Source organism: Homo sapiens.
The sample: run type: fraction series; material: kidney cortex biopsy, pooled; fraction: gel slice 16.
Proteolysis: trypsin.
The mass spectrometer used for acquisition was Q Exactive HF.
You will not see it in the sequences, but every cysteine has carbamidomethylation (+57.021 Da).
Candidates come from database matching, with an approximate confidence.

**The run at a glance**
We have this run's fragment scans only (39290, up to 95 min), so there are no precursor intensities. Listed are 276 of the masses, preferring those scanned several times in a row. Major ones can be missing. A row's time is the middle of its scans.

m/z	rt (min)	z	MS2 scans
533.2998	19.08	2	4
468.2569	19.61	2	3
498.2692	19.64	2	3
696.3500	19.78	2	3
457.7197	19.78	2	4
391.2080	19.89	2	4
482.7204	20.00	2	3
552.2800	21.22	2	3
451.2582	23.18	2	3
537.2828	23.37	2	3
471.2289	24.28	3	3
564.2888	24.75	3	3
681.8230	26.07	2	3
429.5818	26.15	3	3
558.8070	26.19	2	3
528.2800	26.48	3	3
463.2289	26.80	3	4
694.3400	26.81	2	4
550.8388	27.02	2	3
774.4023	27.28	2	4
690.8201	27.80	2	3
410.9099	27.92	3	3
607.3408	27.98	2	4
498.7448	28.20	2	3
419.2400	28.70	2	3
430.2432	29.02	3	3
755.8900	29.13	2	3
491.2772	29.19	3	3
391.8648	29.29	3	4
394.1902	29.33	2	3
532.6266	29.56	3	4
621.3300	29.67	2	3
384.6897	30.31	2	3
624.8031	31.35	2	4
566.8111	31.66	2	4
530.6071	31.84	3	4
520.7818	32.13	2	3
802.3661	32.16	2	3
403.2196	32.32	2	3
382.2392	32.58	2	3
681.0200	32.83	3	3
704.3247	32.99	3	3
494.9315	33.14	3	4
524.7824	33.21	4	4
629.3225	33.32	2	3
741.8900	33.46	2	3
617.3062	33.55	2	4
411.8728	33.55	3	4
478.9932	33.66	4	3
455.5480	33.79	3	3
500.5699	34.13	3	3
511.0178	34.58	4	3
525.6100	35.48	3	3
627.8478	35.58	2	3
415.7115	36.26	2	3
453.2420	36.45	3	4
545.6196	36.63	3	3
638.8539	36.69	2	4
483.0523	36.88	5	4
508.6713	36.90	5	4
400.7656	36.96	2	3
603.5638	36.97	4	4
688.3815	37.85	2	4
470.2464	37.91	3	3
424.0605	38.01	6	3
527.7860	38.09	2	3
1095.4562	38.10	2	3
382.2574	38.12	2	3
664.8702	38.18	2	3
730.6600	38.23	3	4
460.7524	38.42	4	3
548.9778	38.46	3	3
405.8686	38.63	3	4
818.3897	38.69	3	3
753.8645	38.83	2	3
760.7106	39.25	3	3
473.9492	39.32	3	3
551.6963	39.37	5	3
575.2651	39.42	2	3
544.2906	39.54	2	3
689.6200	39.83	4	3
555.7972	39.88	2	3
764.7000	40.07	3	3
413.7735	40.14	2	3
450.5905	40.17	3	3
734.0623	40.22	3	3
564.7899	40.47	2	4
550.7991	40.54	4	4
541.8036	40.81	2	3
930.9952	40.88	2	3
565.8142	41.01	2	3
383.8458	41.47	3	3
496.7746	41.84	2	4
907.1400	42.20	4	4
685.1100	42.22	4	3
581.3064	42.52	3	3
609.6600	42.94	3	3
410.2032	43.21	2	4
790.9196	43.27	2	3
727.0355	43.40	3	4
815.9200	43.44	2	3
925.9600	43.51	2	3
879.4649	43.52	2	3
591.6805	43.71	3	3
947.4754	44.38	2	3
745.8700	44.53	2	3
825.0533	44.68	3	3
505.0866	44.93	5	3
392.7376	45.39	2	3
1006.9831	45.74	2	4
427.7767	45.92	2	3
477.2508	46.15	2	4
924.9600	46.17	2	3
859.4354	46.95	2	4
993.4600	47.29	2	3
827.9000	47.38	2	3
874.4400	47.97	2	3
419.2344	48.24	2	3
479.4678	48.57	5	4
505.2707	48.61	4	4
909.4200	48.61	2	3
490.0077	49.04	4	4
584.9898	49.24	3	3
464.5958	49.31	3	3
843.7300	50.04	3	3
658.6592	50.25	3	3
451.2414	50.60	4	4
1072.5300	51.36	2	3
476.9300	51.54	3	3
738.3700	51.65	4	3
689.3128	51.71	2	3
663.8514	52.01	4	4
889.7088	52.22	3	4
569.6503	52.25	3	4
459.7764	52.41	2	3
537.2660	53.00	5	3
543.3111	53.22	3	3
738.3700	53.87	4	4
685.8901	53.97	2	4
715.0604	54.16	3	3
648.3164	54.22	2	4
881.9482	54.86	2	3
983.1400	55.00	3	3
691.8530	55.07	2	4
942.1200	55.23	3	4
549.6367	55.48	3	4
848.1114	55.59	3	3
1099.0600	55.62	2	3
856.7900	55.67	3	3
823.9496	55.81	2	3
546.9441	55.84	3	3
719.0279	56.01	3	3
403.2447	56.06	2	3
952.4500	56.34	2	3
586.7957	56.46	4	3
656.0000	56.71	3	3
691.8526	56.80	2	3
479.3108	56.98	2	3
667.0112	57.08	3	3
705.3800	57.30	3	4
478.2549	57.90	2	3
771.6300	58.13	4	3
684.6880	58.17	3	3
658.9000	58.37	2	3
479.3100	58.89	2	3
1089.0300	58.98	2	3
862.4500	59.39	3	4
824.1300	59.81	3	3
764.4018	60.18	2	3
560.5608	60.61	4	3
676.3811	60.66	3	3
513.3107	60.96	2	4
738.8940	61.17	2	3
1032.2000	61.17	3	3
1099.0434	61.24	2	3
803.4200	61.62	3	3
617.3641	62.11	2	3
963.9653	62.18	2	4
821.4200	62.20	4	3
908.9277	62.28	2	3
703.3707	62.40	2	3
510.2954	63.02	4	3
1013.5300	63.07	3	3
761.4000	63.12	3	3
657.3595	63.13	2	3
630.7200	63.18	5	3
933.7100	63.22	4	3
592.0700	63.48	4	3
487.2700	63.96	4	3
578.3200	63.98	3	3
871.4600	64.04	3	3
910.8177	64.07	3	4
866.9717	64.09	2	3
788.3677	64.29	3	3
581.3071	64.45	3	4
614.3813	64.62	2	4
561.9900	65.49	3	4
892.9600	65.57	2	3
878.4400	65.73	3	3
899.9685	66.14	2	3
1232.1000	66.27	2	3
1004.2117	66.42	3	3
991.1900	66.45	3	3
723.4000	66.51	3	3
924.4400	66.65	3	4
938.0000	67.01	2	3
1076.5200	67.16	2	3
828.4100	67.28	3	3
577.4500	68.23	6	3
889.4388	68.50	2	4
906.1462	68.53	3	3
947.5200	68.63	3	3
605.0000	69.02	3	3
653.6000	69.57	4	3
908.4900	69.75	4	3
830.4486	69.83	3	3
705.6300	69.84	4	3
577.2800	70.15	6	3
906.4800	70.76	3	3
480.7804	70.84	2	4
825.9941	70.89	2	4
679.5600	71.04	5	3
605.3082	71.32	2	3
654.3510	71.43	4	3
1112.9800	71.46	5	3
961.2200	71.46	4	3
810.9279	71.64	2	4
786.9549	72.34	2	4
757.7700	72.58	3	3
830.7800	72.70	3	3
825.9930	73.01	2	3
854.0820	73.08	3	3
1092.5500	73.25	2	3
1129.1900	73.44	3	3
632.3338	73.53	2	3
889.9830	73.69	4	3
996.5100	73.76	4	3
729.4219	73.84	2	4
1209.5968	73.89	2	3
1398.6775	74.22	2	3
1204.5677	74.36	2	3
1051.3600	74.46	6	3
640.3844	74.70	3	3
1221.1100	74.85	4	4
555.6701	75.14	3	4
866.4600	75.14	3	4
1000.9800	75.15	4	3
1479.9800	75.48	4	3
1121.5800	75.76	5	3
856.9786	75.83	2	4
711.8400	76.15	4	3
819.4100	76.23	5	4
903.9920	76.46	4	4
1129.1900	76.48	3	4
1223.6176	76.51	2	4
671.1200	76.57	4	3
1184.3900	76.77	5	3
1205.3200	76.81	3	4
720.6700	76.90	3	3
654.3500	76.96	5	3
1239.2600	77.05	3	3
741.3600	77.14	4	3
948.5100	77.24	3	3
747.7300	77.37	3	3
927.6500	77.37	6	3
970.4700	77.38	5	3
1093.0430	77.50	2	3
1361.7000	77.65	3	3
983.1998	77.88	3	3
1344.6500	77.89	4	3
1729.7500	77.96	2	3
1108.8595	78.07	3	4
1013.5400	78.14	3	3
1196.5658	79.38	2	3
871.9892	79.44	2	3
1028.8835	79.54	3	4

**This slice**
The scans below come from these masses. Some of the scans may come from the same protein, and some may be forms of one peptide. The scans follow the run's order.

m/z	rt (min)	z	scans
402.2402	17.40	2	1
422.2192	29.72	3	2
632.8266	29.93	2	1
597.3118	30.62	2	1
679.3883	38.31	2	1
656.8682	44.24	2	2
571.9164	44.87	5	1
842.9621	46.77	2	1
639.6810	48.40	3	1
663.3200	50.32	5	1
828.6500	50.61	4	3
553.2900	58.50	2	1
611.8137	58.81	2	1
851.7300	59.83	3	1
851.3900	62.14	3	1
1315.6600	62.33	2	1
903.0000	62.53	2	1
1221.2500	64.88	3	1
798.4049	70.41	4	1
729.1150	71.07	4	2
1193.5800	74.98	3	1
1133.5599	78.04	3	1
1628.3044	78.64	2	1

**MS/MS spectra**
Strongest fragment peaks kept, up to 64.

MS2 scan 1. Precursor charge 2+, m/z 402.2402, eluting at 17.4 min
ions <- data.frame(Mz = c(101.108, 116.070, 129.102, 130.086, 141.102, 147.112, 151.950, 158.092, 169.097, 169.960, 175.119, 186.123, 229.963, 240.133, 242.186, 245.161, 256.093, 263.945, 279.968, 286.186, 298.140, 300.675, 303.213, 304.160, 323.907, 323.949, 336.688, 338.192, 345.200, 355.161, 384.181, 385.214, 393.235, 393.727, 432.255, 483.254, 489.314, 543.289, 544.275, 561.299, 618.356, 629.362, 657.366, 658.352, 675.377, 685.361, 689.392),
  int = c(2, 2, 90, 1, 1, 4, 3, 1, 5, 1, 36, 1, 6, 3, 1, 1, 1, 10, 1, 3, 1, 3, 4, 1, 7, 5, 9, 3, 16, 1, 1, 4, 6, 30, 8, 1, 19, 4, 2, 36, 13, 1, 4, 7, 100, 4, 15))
Assignment: KGESVKR (99%)
Marked peaks:
  175.119 y1
  303.213 y2
  489.314 y4
  245.161 y4(2+)
  618.356 y5
  675.377 y6
  338.192 y6(2+)
  186.123 b2
  629.362 b6
  158.092 y1-17
  286.186 y2-17
  300.675 y5-18(2+)
  657.366 y6-18
  658.352 y6-17
  169.097 b2-17
  298.140 b3-17
  483.254 b5-18
  101.108 a1
  393.235 precursor-18(2+)
  393.727 precursor-17(2+)

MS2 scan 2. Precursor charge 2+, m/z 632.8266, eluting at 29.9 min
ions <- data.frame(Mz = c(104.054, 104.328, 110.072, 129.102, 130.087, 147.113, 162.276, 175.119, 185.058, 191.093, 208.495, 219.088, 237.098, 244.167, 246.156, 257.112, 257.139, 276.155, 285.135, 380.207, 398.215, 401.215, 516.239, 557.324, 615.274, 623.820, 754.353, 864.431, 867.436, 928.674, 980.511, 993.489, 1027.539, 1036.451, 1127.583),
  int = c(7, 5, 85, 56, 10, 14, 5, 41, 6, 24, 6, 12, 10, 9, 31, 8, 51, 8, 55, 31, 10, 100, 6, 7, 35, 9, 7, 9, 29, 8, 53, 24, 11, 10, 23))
Assignment: HFILTHDPER (99%)
Marked peaks:
  175.119 y1
  401.215 y3
  516.239 y4
  754.353 y6
  867.436 y7
  980.511 y8
  1127.583 y9
  285.135 b2
  398.215 b3
  864.431 b7
  380.207 b3-18
  257.139 a2
  623.820 precursor-18(2+)
  110.072 H immonium

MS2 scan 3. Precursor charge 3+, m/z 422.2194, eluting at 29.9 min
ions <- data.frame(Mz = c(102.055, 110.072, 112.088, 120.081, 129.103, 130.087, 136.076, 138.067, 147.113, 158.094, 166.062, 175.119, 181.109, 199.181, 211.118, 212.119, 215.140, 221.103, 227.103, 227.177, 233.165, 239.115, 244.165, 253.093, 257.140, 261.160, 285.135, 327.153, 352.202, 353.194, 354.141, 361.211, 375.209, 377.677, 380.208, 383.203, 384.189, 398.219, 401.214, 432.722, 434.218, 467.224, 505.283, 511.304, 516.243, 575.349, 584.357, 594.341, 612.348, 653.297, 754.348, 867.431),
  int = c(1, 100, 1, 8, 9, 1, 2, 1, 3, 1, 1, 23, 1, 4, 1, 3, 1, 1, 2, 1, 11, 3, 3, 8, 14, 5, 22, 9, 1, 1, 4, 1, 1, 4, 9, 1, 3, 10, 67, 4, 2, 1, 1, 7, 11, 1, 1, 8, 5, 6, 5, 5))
The same neutral mass as scan 2, in a different charge state and at about the same time. Shared peaks include that scan's b2, b3, y1, y3, y4, y6 and y7.
Assignment: HFILTHDPER (99%)
Marked peaks:
  175.119 y1
  401.214 y3
  516.243 y4
  653.297 y5
  327.153 y5(2+)
  754.348 y6
  377.677 y6(2+)
  867.431 y7
  434.218 y7(2+)
  285.135 b2
  398.219 b3
  511.304 b4
  612.348 b5
  375.209 b6(2+)
  432.722 b7(2+)
  158.094 y1-17
  383.203 y3-18
  384.189 y3-17
  380.208 b3-18
  594.341 b5-18
  257.140 a2
  584.357 a5
  199.181 int. IL-28
  211.118 int. TH-28
  215.140 int. LT
  221.103 int. TH-18
  227.103 int. PE
  227.177 int. IL
  233.165 int. FI-28
  239.115 int. TH
  253.093 int. HD
  261.160 int. FI
  354.141 int. THD
  467.224 int. LTHD
  102.055 E immonium
  110.072 H immonium
  112.088 R-17 immonium
  120.081 F immonium

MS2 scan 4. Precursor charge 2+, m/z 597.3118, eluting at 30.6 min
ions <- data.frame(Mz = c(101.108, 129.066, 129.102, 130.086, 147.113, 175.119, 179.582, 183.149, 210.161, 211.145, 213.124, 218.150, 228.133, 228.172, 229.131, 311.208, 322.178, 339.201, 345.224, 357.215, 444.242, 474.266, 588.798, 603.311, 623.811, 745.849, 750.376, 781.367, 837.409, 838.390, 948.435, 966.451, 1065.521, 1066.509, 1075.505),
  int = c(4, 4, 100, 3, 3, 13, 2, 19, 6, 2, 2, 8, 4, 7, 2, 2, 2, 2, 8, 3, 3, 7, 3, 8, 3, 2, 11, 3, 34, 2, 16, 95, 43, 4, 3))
Assignment: KVESFEEVAR (99%)
Marked peaks:
  175.119 y1
  345.224 y3
  474.266 y4
  603.311 y5
  750.376 y6
  837.409 y7
  966.451 y8
  1065.521 y9
  228.172 b2
  357.215 b3
  444.242 b4
  229.131 y2-17
  948.435 y8-18
  210.161 b2-18
  211.145 b2-17
  339.201 b3-18
  101.108 a1
  588.798 precursor-17(2+)

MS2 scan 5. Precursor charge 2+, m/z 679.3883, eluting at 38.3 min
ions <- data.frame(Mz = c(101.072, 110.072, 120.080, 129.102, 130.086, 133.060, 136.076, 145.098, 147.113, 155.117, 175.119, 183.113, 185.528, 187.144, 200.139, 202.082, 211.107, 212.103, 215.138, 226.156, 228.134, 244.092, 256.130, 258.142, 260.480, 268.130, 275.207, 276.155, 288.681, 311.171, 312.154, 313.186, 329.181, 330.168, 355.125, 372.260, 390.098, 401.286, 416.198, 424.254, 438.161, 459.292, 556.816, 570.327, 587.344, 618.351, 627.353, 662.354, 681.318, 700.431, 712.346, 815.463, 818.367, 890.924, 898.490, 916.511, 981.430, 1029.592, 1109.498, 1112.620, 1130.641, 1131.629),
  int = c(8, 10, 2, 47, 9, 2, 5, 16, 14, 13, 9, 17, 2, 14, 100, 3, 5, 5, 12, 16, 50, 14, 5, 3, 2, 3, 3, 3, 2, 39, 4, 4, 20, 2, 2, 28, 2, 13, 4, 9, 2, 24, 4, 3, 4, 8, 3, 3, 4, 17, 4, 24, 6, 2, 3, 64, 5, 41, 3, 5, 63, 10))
Assignment: NLTLTDLQSPKK (99%)
Marked peaks:
  147.113 y1
  275.207 y2
  372.260 y3
  459.292 y4
  587.344 y5
  700.431 y6
  815.463 y7
  916.511 y8
  1029.592 y9
  1130.641 y10
  228.134 b2
  329.181 b3
  129.102 y1-18
  130.086 y1-17
  570.327 y5-17
  898.490 y8-18
  1112.620 y10-18
  556.816 y10-18(2+)
  211.107 b2-17
  311.171 b3-18
  312.154 b3-17
  424.254 b4-18
  200.139 a2
  187.144 int. LT-28
  215.138 int. LT
  226.156 int. PK
  313.186 int. SPK
  330.168 int. LTD
  101.072 Q immonium

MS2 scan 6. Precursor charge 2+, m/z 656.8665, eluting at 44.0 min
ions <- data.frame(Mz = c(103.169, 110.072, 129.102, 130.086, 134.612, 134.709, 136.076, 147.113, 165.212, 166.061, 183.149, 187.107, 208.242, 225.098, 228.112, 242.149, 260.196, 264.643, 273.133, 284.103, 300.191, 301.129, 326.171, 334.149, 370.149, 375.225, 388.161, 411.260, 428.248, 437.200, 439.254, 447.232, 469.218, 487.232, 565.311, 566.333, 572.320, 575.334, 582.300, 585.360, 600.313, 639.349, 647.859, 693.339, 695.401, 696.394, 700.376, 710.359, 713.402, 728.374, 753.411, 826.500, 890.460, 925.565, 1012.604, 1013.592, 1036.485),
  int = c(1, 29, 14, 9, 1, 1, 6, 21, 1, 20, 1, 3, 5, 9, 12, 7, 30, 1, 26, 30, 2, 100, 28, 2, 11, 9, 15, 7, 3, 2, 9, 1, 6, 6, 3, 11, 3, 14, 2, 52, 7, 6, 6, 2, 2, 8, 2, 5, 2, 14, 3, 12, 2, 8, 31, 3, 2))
Assignment: YHSVLQPLDIK (99%)
Marked peaks:
  147.113 y1
  260.196 y2
  375.225 y3
  585.360 y5
  826.500 y7
  925.565 y8
  1012.604 y9
  575.334 y10(2+)
  301.129 b2
  388.161 b3
  487.232 b4
  600.313 b5
  728.374 b6
  129.102 y1-18
  130.086 y1-17
  695.401 y6-18
  696.394 y6-17
  566.333 y10-18(2+)
  370.149 b3-18
  469.218 b4-18
  582.300 b5-18
  710.359 b6-18
  273.133 a2
  572.320 a5
  700.376 a6
  647.859 precursor-18(2+)
  187.107 int. SV
  225.098 int. HS
  242.149 int. LQ
  300.191 int. SVL
  326.171 int. PLD
  428.248 int. SVLQ
  439.254 int. PLDI
  110.072 H immonium
  136.076 Y immonium

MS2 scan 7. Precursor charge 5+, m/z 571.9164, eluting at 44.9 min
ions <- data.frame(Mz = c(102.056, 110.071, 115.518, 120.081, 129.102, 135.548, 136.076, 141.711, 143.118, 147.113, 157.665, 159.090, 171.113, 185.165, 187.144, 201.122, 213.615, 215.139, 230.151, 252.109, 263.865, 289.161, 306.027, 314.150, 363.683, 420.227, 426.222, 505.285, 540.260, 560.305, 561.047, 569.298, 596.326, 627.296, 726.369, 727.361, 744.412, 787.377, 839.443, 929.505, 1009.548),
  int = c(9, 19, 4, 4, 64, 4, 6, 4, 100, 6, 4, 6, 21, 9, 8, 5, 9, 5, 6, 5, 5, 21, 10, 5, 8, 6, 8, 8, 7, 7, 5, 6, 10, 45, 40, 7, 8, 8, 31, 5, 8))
Assignment: GILTKEDAELAVKHNVQGIIVSNHGGR (90%)
Marked peaks:
  289.161 y3
  426.222 y4
  213.615 y4(2+)
  540.260 y5
  627.296 y6
  314.150 y6(2+)
  726.369 y7
  363.683 y7(2+)
  839.443 y8
  420.227 y8(2+)
  1009.548 y10
  505.285 y10(2+)
  171.113 b2
  560.305 y11-18(2+)
  744.412 b14-18(2+)
  143.118 a2
  187.144 int. LT-28
  215.139 int. LT
  230.151 int. TK
  252.109 int. HN
  102.056 E immonium
  110.071 H immonium

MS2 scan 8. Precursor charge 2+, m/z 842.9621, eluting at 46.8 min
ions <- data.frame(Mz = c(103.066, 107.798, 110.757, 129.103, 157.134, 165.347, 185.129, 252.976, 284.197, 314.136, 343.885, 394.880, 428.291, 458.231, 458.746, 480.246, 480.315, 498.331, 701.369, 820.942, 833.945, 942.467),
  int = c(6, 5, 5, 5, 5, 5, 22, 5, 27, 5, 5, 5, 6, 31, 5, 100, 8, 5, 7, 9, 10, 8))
Assignment: ALVITLDTPVCGNRR (90%)
Marked peaks:
  480.246 y8(2+)
  701.369 y12(2+)
  185.129 b2
  284.197 b3
  498.331 b5
  942.467 y8-17
  480.315 b5-18
  157.134 a2
  314.136 int. DTP

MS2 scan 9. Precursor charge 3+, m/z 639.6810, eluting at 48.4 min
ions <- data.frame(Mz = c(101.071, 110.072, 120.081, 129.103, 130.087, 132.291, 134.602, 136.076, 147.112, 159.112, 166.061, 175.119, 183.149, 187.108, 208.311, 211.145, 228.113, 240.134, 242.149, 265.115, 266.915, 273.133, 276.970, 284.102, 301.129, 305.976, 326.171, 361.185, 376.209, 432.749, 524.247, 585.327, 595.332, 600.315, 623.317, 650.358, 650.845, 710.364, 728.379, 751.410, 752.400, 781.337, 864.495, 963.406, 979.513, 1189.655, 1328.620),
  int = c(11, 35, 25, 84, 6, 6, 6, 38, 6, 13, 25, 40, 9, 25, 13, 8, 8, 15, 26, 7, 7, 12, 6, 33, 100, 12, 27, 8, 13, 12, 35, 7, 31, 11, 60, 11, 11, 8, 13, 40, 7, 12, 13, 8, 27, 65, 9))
Compared with scan 6, this peptide measures about 604.30 Da heavier. Shared peaks include that scan's b2, b5 and b6. Shifted by that mass: scan 6's y1 to 751.410 (y6 here), y2 to 864.495 (y7 here), y3 to 979.513 (y8 here), y5 to 1189.655 (y10 here).
Assignment: YHSVLQPLDIKVYADR (99%)
Marked peaks:
  175.119 y1
  361.185 y3
  524.247 y4
  623.317 y5
  751.410 y6
  376.209 y6(2+)
  864.495 y7
  432.749 y7(2+)
  979.513 y8
  1189.655 y10
  595.332 y10(2+)
  585.327 y15(3+)
  301.129 b2
  600.315 b5
  728.379 b6
  650.358 y11-18(2+)
  650.845 y11-17(2+)
  710.364 b6-18
  273.133 a2
  159.112 int. SV-28
  183.149 int. PL-28
  187.108 int. SV
  211.145 int. PL
  242.149 int. LQ
  326.171 int. PLD
  101.071 Q immonium
  110.072 H immonium
  136.076 Y immonium

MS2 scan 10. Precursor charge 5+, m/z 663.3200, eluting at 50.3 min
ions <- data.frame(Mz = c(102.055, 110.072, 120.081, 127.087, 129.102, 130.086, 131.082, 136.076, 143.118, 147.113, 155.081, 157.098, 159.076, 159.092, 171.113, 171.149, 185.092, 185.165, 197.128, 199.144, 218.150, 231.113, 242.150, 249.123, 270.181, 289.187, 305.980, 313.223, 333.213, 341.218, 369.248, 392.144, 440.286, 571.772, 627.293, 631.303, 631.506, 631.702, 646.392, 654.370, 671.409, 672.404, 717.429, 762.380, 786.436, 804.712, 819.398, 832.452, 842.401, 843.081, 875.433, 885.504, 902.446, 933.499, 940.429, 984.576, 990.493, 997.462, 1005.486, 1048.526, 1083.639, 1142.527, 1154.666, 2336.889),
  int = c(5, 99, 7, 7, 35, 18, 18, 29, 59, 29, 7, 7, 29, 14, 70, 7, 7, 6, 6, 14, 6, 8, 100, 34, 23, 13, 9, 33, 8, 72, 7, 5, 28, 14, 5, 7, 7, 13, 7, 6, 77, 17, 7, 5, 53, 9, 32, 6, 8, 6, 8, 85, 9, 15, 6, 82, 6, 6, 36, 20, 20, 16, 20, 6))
Assignment: TGPSNTEVIHNYGHGGYGLTIHWGCALEAAK isolated at M+2 (55%); else TGPSN(deam)TEVIHNYGHGGYGLTIHWGCALEAAK isolated at M+1 (15%); else TGPSNTEVIHN(deam)YGHGGYGLTIHWGCALEAAK isolated at M+1 (15%)
Deamidation and a 13C precursor both add about 1 Da.
Marked peaks (top candidate):
  147.113 y1
  218.150 y2
  289.187 y3
  762.380 y7
  819.398 y8
  1005.486 y9
  1142.527 y10
  571.772 y10(2+)
  902.446 y17(2+)
  804.712 y22(3+)
  842.401 y23(3+)
  875.433 y24(3+)
  631.303 y29(5+)
  159.076 b2
  129.102 y1-18
  130.086 y1-17
  990.493 y19-18(2+)
  131.082 a2
  102.055 E immonium
  110.072 H immonium
  136.076 Y immonium
  159.092 W immonium
  631.506 y29(5+) 13C
  631.702 y29(5+) 13C2

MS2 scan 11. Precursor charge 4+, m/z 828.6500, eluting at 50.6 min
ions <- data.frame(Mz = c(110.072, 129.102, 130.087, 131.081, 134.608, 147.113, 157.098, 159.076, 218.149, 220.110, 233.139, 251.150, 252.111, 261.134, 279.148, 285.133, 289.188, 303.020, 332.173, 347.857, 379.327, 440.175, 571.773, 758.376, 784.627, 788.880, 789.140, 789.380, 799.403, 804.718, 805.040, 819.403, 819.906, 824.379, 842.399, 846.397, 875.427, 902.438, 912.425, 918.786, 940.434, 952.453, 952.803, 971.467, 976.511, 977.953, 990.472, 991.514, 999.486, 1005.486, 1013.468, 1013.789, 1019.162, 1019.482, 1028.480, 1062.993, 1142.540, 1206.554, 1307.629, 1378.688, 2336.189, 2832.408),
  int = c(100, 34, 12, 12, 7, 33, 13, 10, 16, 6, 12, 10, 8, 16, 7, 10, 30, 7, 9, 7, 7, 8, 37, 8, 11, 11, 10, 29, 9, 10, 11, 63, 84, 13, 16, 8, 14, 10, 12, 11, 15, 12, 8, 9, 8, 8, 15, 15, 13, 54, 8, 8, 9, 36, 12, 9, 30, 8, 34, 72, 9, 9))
Assignment: TGPSNTEVIHNYGHGGYGLTIHWGCALEAAK isolated at M+1 (98%)
Marked peaks:
  147.113 y1
  218.149 y2
  289.188 y3
  819.403 y8
  1005.486 y9
  1142.540 y10
  571.773 y10(2+)
  902.438 y17(2+)
  999.486 y19(2+)
  1206.554 y22(2+)
  804.718 y22(3+)
  842.399 y23(3+)
  875.427 y24(3+)
  1019.162 y28(3+)
  788.880 y29(4+)
  159.076 b2
  977.953 b19(2+)
  1028.480 b20(2+)
  129.102 y1-18
  130.087 y1-17
  990.472 y19-18(2+)
  440.175 b5-17
  1019.482 b10-17
  912.425 b18-18(2+)
  131.081 a2
  251.150 int. IH
  252.111 int. HN
  110.072 H immonium

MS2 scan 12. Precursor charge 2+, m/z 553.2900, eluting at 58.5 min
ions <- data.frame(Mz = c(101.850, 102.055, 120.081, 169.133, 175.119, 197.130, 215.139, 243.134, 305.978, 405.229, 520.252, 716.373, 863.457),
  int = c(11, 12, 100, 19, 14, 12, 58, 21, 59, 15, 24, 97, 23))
Assignment: ELFPVDVMR (99%)
Marked peaks:
  175.119 y1
  405.229 y3
  520.252 y4
  716.373 y6
  863.457 y7
  243.134 b2
  102.055 a1
  215.139 a2
  169.133 int. PV-28
  197.130 int. PV
  120.081 F immonium

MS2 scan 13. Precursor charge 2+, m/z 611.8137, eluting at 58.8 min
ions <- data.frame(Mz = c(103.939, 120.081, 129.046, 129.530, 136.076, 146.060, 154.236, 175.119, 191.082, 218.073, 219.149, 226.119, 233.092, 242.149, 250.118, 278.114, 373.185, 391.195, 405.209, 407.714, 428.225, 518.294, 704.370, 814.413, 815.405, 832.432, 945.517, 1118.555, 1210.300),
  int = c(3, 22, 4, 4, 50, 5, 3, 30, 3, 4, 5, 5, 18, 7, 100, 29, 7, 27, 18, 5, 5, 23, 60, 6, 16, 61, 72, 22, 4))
Assignment: NYLQWLTER (99%)
Marked peaks:
  175.119 y1
  405.209 y3
  518.294 y4
  704.370 y5
  832.432 y6
  945.517 y7
  278.114 b2
  391.195 b3
  815.405 y6-17
  407.714 y6-18(2+)
  373.185 b3-18
  250.118 a2
  242.149 int. LQ
  136.076 Y immonium

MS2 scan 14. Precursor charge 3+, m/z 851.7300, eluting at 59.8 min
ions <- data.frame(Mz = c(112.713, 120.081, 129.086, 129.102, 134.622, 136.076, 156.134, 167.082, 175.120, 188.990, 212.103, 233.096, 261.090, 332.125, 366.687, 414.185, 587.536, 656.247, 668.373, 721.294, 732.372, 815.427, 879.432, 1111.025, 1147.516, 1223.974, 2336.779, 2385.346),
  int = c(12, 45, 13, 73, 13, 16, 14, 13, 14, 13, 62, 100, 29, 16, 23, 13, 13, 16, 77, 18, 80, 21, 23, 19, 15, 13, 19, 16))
Assignment: EMAPNMAEWDQKELFPVDVM(ox)R isolated at M+1 (85%)
Marked peaks:
  175.120 y1
  732.372 y6
  366.687 y6(2+)
  879.432 y7
  1111.025 y18(2+)
  261.090 b2
  332.125 b3
  668.373 y6-64
  656.247 b6-18
  233.096 a2
  212.103 int. PN
  120.081 F immonium

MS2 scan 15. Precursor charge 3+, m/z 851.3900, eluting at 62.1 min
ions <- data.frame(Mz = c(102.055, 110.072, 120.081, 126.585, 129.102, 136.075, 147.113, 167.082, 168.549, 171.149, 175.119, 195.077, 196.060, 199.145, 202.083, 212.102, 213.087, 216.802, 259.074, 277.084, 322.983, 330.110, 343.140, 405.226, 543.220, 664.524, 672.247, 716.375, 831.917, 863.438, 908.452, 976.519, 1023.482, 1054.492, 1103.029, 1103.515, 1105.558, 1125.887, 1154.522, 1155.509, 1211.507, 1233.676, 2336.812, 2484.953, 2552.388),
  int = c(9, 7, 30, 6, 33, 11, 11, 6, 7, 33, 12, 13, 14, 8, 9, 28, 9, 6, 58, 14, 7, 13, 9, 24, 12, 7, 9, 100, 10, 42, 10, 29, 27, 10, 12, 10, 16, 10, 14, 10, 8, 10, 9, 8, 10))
Relative to scan 12, the neutral mass is about 1446.58 Da heavier. The peaks in common include scan 12's y1, y3, y6 and y7.
Assignment: EM(ox)APNMAEWDQKELFPVDVMR (99%)
Marked peaks:
  175.119 y1
  405.226 y3
  716.375 y6
  863.438 y7
  976.519 y8
  1105.558 y9
  1233.676 y10
  831.917 y13(2+)
  1054.492 y17(2+)
  1103.029 y18(2+)
  277.084 b2
  213.087 b2-64
  259.074 b2-18
  330.110 b3-18
  672.247 b6-18
  102.055 a1
  212.102 int. PN
  343.140 int. PNM
  543.220 int. PNMAE
  120.081 F immonium

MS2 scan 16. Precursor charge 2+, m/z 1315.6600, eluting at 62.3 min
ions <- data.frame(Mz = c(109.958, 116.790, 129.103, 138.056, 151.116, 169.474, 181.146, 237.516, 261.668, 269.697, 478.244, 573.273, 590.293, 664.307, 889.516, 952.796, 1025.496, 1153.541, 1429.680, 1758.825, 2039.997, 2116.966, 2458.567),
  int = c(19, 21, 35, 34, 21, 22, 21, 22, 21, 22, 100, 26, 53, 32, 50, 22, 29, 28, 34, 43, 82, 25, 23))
Assignment: KQFGEPLASNQYLQFTLADMATR isolated at M+1 (60%)
Marked peaks:
  478.244 y4
  664.307 y6
  1025.496 y9
  1153.541 y10
  1429.680 y12
  1758.825 y15
  2039.997 y18
  590.293 b5
  573.273 b5-17

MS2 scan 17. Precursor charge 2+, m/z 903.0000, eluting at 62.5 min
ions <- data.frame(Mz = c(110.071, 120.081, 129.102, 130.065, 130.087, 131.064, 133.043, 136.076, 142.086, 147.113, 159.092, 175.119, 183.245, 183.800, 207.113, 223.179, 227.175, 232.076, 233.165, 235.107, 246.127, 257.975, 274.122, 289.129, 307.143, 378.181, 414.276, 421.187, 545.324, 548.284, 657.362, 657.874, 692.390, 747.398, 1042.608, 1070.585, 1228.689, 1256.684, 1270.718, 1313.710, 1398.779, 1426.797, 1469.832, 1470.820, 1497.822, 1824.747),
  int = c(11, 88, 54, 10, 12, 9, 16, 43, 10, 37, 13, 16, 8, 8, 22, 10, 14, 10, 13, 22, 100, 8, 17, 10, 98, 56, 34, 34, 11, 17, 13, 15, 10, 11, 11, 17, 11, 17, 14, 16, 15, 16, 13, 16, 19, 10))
Assignment: CIFLGRPILWGLACK isolated at M+1 (99%)
Marked peaks:
  147.113 y1
  307.143 y2
  378.181 y3
  548.284 y5
  1270.718 y11
  692.390 y12(2+)
  274.122 b2
  421.187 b3
  747.398 b6
  1256.684 b10
  1313.710 b11
  657.362 b11(2+)
  1426.797 b12
  1497.822 b13
  129.102 y1-18
  130.087 y1-17
  289.129 y2-18
  133.043 a1
  246.127 a2
  1469.832 a13
  227.175 int. IL
  232.076 int. AC
  120.081 F immonium
  159.092 W immonium

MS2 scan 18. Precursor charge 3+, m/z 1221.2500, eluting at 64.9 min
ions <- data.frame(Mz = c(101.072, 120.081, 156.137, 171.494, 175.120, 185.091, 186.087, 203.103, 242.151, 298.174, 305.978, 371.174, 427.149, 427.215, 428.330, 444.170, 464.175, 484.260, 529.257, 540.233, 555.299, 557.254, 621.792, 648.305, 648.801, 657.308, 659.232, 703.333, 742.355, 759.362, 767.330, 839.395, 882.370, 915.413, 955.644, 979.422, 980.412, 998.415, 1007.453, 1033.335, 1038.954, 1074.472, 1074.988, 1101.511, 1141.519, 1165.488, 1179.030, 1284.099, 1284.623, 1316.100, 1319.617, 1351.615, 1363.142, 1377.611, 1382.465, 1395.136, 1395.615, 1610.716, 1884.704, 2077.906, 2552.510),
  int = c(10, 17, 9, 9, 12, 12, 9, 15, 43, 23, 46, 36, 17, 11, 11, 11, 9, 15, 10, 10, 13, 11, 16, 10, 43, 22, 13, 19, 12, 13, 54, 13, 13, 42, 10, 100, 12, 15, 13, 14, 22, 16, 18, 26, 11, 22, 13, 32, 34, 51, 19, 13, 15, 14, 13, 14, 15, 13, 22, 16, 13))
Assignment: TTIQGEEISAPICIAPTGFHCLVWPDGEM(ox)STAR isolated at M+1 (85%); else TTIQ(deam)GEEISAPICIAPTGFHCLVWPDGEM(ox)STAR (5%)
Deamidation and a 13C precursor both add about 1 Da.
Marked peaks (top candidate):
  175.120 y1
  767.330 y7
  882.370 y8
  979.422 y9
  1165.488 y10
  1377.611 y12
  1038.954 y18(2+)
  1074.472 y19(2+)
  1316.100 y23(2+)
  1351.615 y24(2+)
  1395.136 y25(2+)
  203.103 b2
  759.362 b7
  703.333 y7-64
  915.413 y9-64
  1284.099 y23-64(2+)
  1319.617 y24-64(2+)
  1363.142 y25-64(2+)
  185.091 b2-18
  298.174 b3-18
  427.215 b4-17
  371.174 int. PIC
  444.170 int. QGEE
  101.072 Q immonium
  120.081 F immonium

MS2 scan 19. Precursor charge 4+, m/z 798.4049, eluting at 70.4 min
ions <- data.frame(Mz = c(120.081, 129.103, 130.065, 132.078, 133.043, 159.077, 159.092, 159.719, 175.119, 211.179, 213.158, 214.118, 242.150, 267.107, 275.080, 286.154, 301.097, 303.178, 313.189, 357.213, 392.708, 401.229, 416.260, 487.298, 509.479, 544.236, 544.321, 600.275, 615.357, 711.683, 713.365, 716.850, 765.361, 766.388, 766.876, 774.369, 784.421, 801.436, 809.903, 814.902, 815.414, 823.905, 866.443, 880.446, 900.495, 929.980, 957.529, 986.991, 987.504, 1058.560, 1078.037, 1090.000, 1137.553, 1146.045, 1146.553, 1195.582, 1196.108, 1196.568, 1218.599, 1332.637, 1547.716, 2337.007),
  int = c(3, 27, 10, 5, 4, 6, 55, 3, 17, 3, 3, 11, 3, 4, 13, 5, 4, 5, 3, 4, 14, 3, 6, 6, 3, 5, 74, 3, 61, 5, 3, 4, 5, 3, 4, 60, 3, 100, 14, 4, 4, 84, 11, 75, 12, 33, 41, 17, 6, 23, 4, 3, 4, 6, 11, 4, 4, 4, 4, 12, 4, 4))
Assignment: KVESFEEVAREGADVIVNCTGVWAGALQR (99%)
Marked peaks:
  175.119 y1
  303.178 y2
  416.260 y3
  487.298 y4
  544.321 y5
  615.357 y6
  801.436 y7
  401.229 y7(2+)
  900.495 y8
  957.529 y9
  1058.560 y10
  1218.599 y11
  1332.637 y12
  357.213 b3
  716.850 b13(2+)
  1547.716 b14
  774.369 b14(2+)
  823.905 b15(2+)
  880.446 b16(2+)
  929.980 b17(2+)
  986.991 b18(2+)
  711.683 b19(3+)
  1146.045 b21(2+)
  1195.582 b22(2+)
  286.154 y2-17
  784.421 y7-17
  392.708 y7-17(2+)
  1078.037 y20-17(2+)
  765.361 b14-18(2+)
  814.902 b15-18(2+)
  1137.553 b21-17(2+)
  159.077 int. TG
  213.158 int. VI
  214.118 int. VN
  242.150 int. LQ
  275.080 int. NC
  313.189 int. ALQ
  120.081 F immonium
  133.043 C(cam) immonium
  159.092 W immonium
  1146.553 b21(2+) 13C

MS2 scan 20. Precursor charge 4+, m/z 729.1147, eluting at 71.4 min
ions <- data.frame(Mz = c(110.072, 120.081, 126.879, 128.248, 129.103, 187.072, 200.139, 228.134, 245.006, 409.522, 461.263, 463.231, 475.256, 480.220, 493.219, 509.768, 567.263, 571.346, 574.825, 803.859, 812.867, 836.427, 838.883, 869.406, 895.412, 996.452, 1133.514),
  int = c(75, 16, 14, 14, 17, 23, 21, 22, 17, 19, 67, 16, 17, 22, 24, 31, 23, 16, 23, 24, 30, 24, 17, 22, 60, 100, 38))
Assignment: GEHGVKEVLNILTNEFHTSMALTGCR (90%)
Marked peaks:
  493.219 y4
  895.412 y8
  996.452 y9
  1133.514 y10
  567.263 y10(2+)
  812.867 y14(2+)
  869.406 y15(2+)
  187.072 b2
  480.220 b5
  836.427 b8
  475.256 b9(2+)
  803.859 y14-18(2+)
  200.139 int. LN-28
  228.134 int. LN
  110.072 H immonium
  120.081 F immonium

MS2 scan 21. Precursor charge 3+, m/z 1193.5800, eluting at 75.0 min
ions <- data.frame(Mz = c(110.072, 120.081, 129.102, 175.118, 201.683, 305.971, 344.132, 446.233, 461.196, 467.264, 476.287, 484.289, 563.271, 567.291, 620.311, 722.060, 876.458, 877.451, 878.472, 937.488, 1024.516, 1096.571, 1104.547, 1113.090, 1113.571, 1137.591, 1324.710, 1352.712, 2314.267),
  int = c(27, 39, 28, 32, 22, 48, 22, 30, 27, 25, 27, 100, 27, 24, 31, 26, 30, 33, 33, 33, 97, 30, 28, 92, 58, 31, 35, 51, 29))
Assignment: KGNAIPYFQM(ox)TPISTSLCWNDLSWFQSITR isolated at M+1 (40%); else KGNAIPYFQM(ox)TPISTSLCWN(deam)DLSWFQSITR (5%); else KGNAIPYFQMTPISTSLCW(ox)NDLSWFQSITR isolated at M+1 (5%)
Marked peaks (top candidate):
  175.118 y1
  476.287 y4
  937.488 y7
  1024.516 y8
  1137.591 y9
  484.289 b5
  446.233 b8(2+)
  467.264 b5-17
  120.081 F immonium

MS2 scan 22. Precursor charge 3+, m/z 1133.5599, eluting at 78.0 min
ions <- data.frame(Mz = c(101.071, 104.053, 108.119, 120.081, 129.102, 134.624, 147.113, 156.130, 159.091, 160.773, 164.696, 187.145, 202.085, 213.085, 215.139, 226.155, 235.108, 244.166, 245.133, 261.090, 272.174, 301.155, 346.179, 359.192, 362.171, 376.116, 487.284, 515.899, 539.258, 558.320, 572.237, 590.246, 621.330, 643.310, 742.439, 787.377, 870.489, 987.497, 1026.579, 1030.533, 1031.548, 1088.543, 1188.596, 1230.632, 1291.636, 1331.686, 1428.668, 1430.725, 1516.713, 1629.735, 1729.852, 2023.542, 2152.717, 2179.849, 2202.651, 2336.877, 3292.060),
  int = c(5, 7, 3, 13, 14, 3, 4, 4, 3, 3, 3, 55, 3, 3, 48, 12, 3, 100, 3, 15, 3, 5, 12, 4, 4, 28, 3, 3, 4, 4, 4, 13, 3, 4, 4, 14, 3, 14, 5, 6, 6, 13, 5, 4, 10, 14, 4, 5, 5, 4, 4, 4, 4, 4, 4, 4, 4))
Assignment: TLMEDVENSFFLNVNSQVTTVCQALAKDPK (90%)
Marked peaks:
  147.113 y1
  244.166 y2
  359.192 y3
  487.284 y4
  558.320 y5
  742.439 y7
  870.489 y8
  1030.533 y9
  1230.632 y11
  1331.686 y12
  215.139 b2
  346.179 b3
  590.246 b5
  129.102 y1-18
  226.155 y2-18
  572.237 b5-18
  187.145 a2
  213.085 int. DP
  235.108 int. SF
  261.090 int. ME
  376.116 int. MED
  101.071 Q immonium
  104.053 M immonium
  120.081 F immonium

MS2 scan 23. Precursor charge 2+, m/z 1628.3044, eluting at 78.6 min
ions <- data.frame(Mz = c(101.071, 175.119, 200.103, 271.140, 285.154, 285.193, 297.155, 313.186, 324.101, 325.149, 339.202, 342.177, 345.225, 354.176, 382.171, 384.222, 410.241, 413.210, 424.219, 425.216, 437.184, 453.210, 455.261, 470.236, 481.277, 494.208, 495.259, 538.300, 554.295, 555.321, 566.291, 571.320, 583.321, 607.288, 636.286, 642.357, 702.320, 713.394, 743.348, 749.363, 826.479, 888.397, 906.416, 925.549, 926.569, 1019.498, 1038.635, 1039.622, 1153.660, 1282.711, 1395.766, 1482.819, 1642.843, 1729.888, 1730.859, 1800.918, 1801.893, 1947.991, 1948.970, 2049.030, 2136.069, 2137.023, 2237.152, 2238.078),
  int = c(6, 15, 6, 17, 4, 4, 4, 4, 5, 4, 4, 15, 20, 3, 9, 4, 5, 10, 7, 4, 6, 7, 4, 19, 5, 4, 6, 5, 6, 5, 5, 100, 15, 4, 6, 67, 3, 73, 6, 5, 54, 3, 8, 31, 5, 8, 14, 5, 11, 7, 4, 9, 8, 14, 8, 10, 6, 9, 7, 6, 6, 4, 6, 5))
Assignment: AAQAAGICYITSTFASCSLEDIVIAAPEGLR (99%)
Marked peaks:
  175.119 y1
  345.225 y3
  571.320 y5
  642.357 y6
  713.394 y7
  826.479 y8
  925.549 y9
  1038.635 y10
  1153.660 y11
  1282.711 y12
  1482.819 y14
  1642.843 y15
  1729.888 y16
  1800.918 y17
  1947.991 y18
  2049.030 y19
  2136.069 y20
  271.140 b3
  342.177 b4
  413.210 b5
  470.236 b6
  583.321 b7
  743.348 b8
  906.416 b9
  1019.498 b10
  554.295 y5-17
  325.149 b4-17
  453.210 b6-17
  566.291 b7-17
  888.397 b9-18
  555.321 a7
  200.103 int. AQ
  313.186 int. AAGI
  324.101 int. CY
  437.184 int. ICY
  494.208 int. GICY
  101.071 Q immonium

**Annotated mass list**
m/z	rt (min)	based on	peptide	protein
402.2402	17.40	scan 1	KGESVKR	PCBP1
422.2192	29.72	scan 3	HFILTHDPER	DAO
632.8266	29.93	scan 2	HFILTHDPER	DAO
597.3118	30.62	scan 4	KVESFEEVAR	DAO
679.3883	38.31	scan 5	NLTLTDLQSPKK	HAO2
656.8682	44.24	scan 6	YHSVLQPLDIK	DAO
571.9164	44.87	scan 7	GILTKEDAELAVKHNVQGIIVSNHGGR	HAO2
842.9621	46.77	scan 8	ALVITLDTPVCGNRR	HAO2
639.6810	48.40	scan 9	YHSVLQPLDIKVYADR	DAO
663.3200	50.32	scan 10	TGPSNTEVIHNYGHGGYGLTIHWGCALEAAK isolated at M+2 (uncertain)	DAO
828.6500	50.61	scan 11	TGPSNTEVIHNYGHGGYGLTIHWGCALEAAK isolated at M+1	DAO
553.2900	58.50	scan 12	ELFPVDVMR	ACAD8
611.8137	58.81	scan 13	NYLQWLTER	DAO
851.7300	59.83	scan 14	EMAPNMAEWDQKELFPVDVM(ox)R isolated at M+1	ACAD8
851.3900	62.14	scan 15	EM(ox)APNMAEWDQKELFPVDVMR	ACAD8
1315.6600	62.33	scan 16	KQFGEPLASNQYLQFTLADMATR isolated at M+1 (uncertain)	ACAD8, if the peptide is right
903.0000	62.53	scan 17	CIFLGRPILWGLACK isolated at M+1	HAO2
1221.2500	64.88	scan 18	TTIQGEEISAPICIAPTGFHCLVWPDGEM(ox)STAR isolated at M+1	HAO2
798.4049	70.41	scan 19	KVESFEEVAREGADVIVNCTGVWAGALQR	DAO
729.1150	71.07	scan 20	GEHGVKEVLNILTNEFHTSMALTGCR	HAO2
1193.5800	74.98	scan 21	KGNAIPYFQM(ox)TPISTSLCWNDLSWFQSITR isolated at M+1 (only a guess)	HAO2, if the peptide is right
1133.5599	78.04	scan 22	TLMEDVENSFFLNVNSQVTTVCQALAKDPK	PPT1
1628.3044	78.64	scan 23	AAQAAGICYITSTFASCSLEDIVIAAPEGLR	HAO2

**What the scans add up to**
- Scans 2, 3, 4, 6, 9, 10, 11, 13 and 19: 7 peptides of D-amino-acid oxidase (DAO, P14920). These scans cover residues 23-38, 143-151, 163-191, 212-221 and 298-328 of its 347 residues.
- Scans 5, 7, 8, 17, 18, 20 and 23: 7 peptides of 2-Hydroxyacid oxidase 2 (HAO2, Q9NYQ3). These scans cover residues 62-125, 152-166, 176-187, 223-249 and 296-336 of its 351 residues. Scan 21 may belong here too.
- Scans 12, 14 and 15: 2 peptides of Isobutyryl-CoA dehydrogenase, mitochondrial (ACAD8, Q9UKU7). These scans cover residues 59-79 of its 415 residues. Scan 16 may belong here too.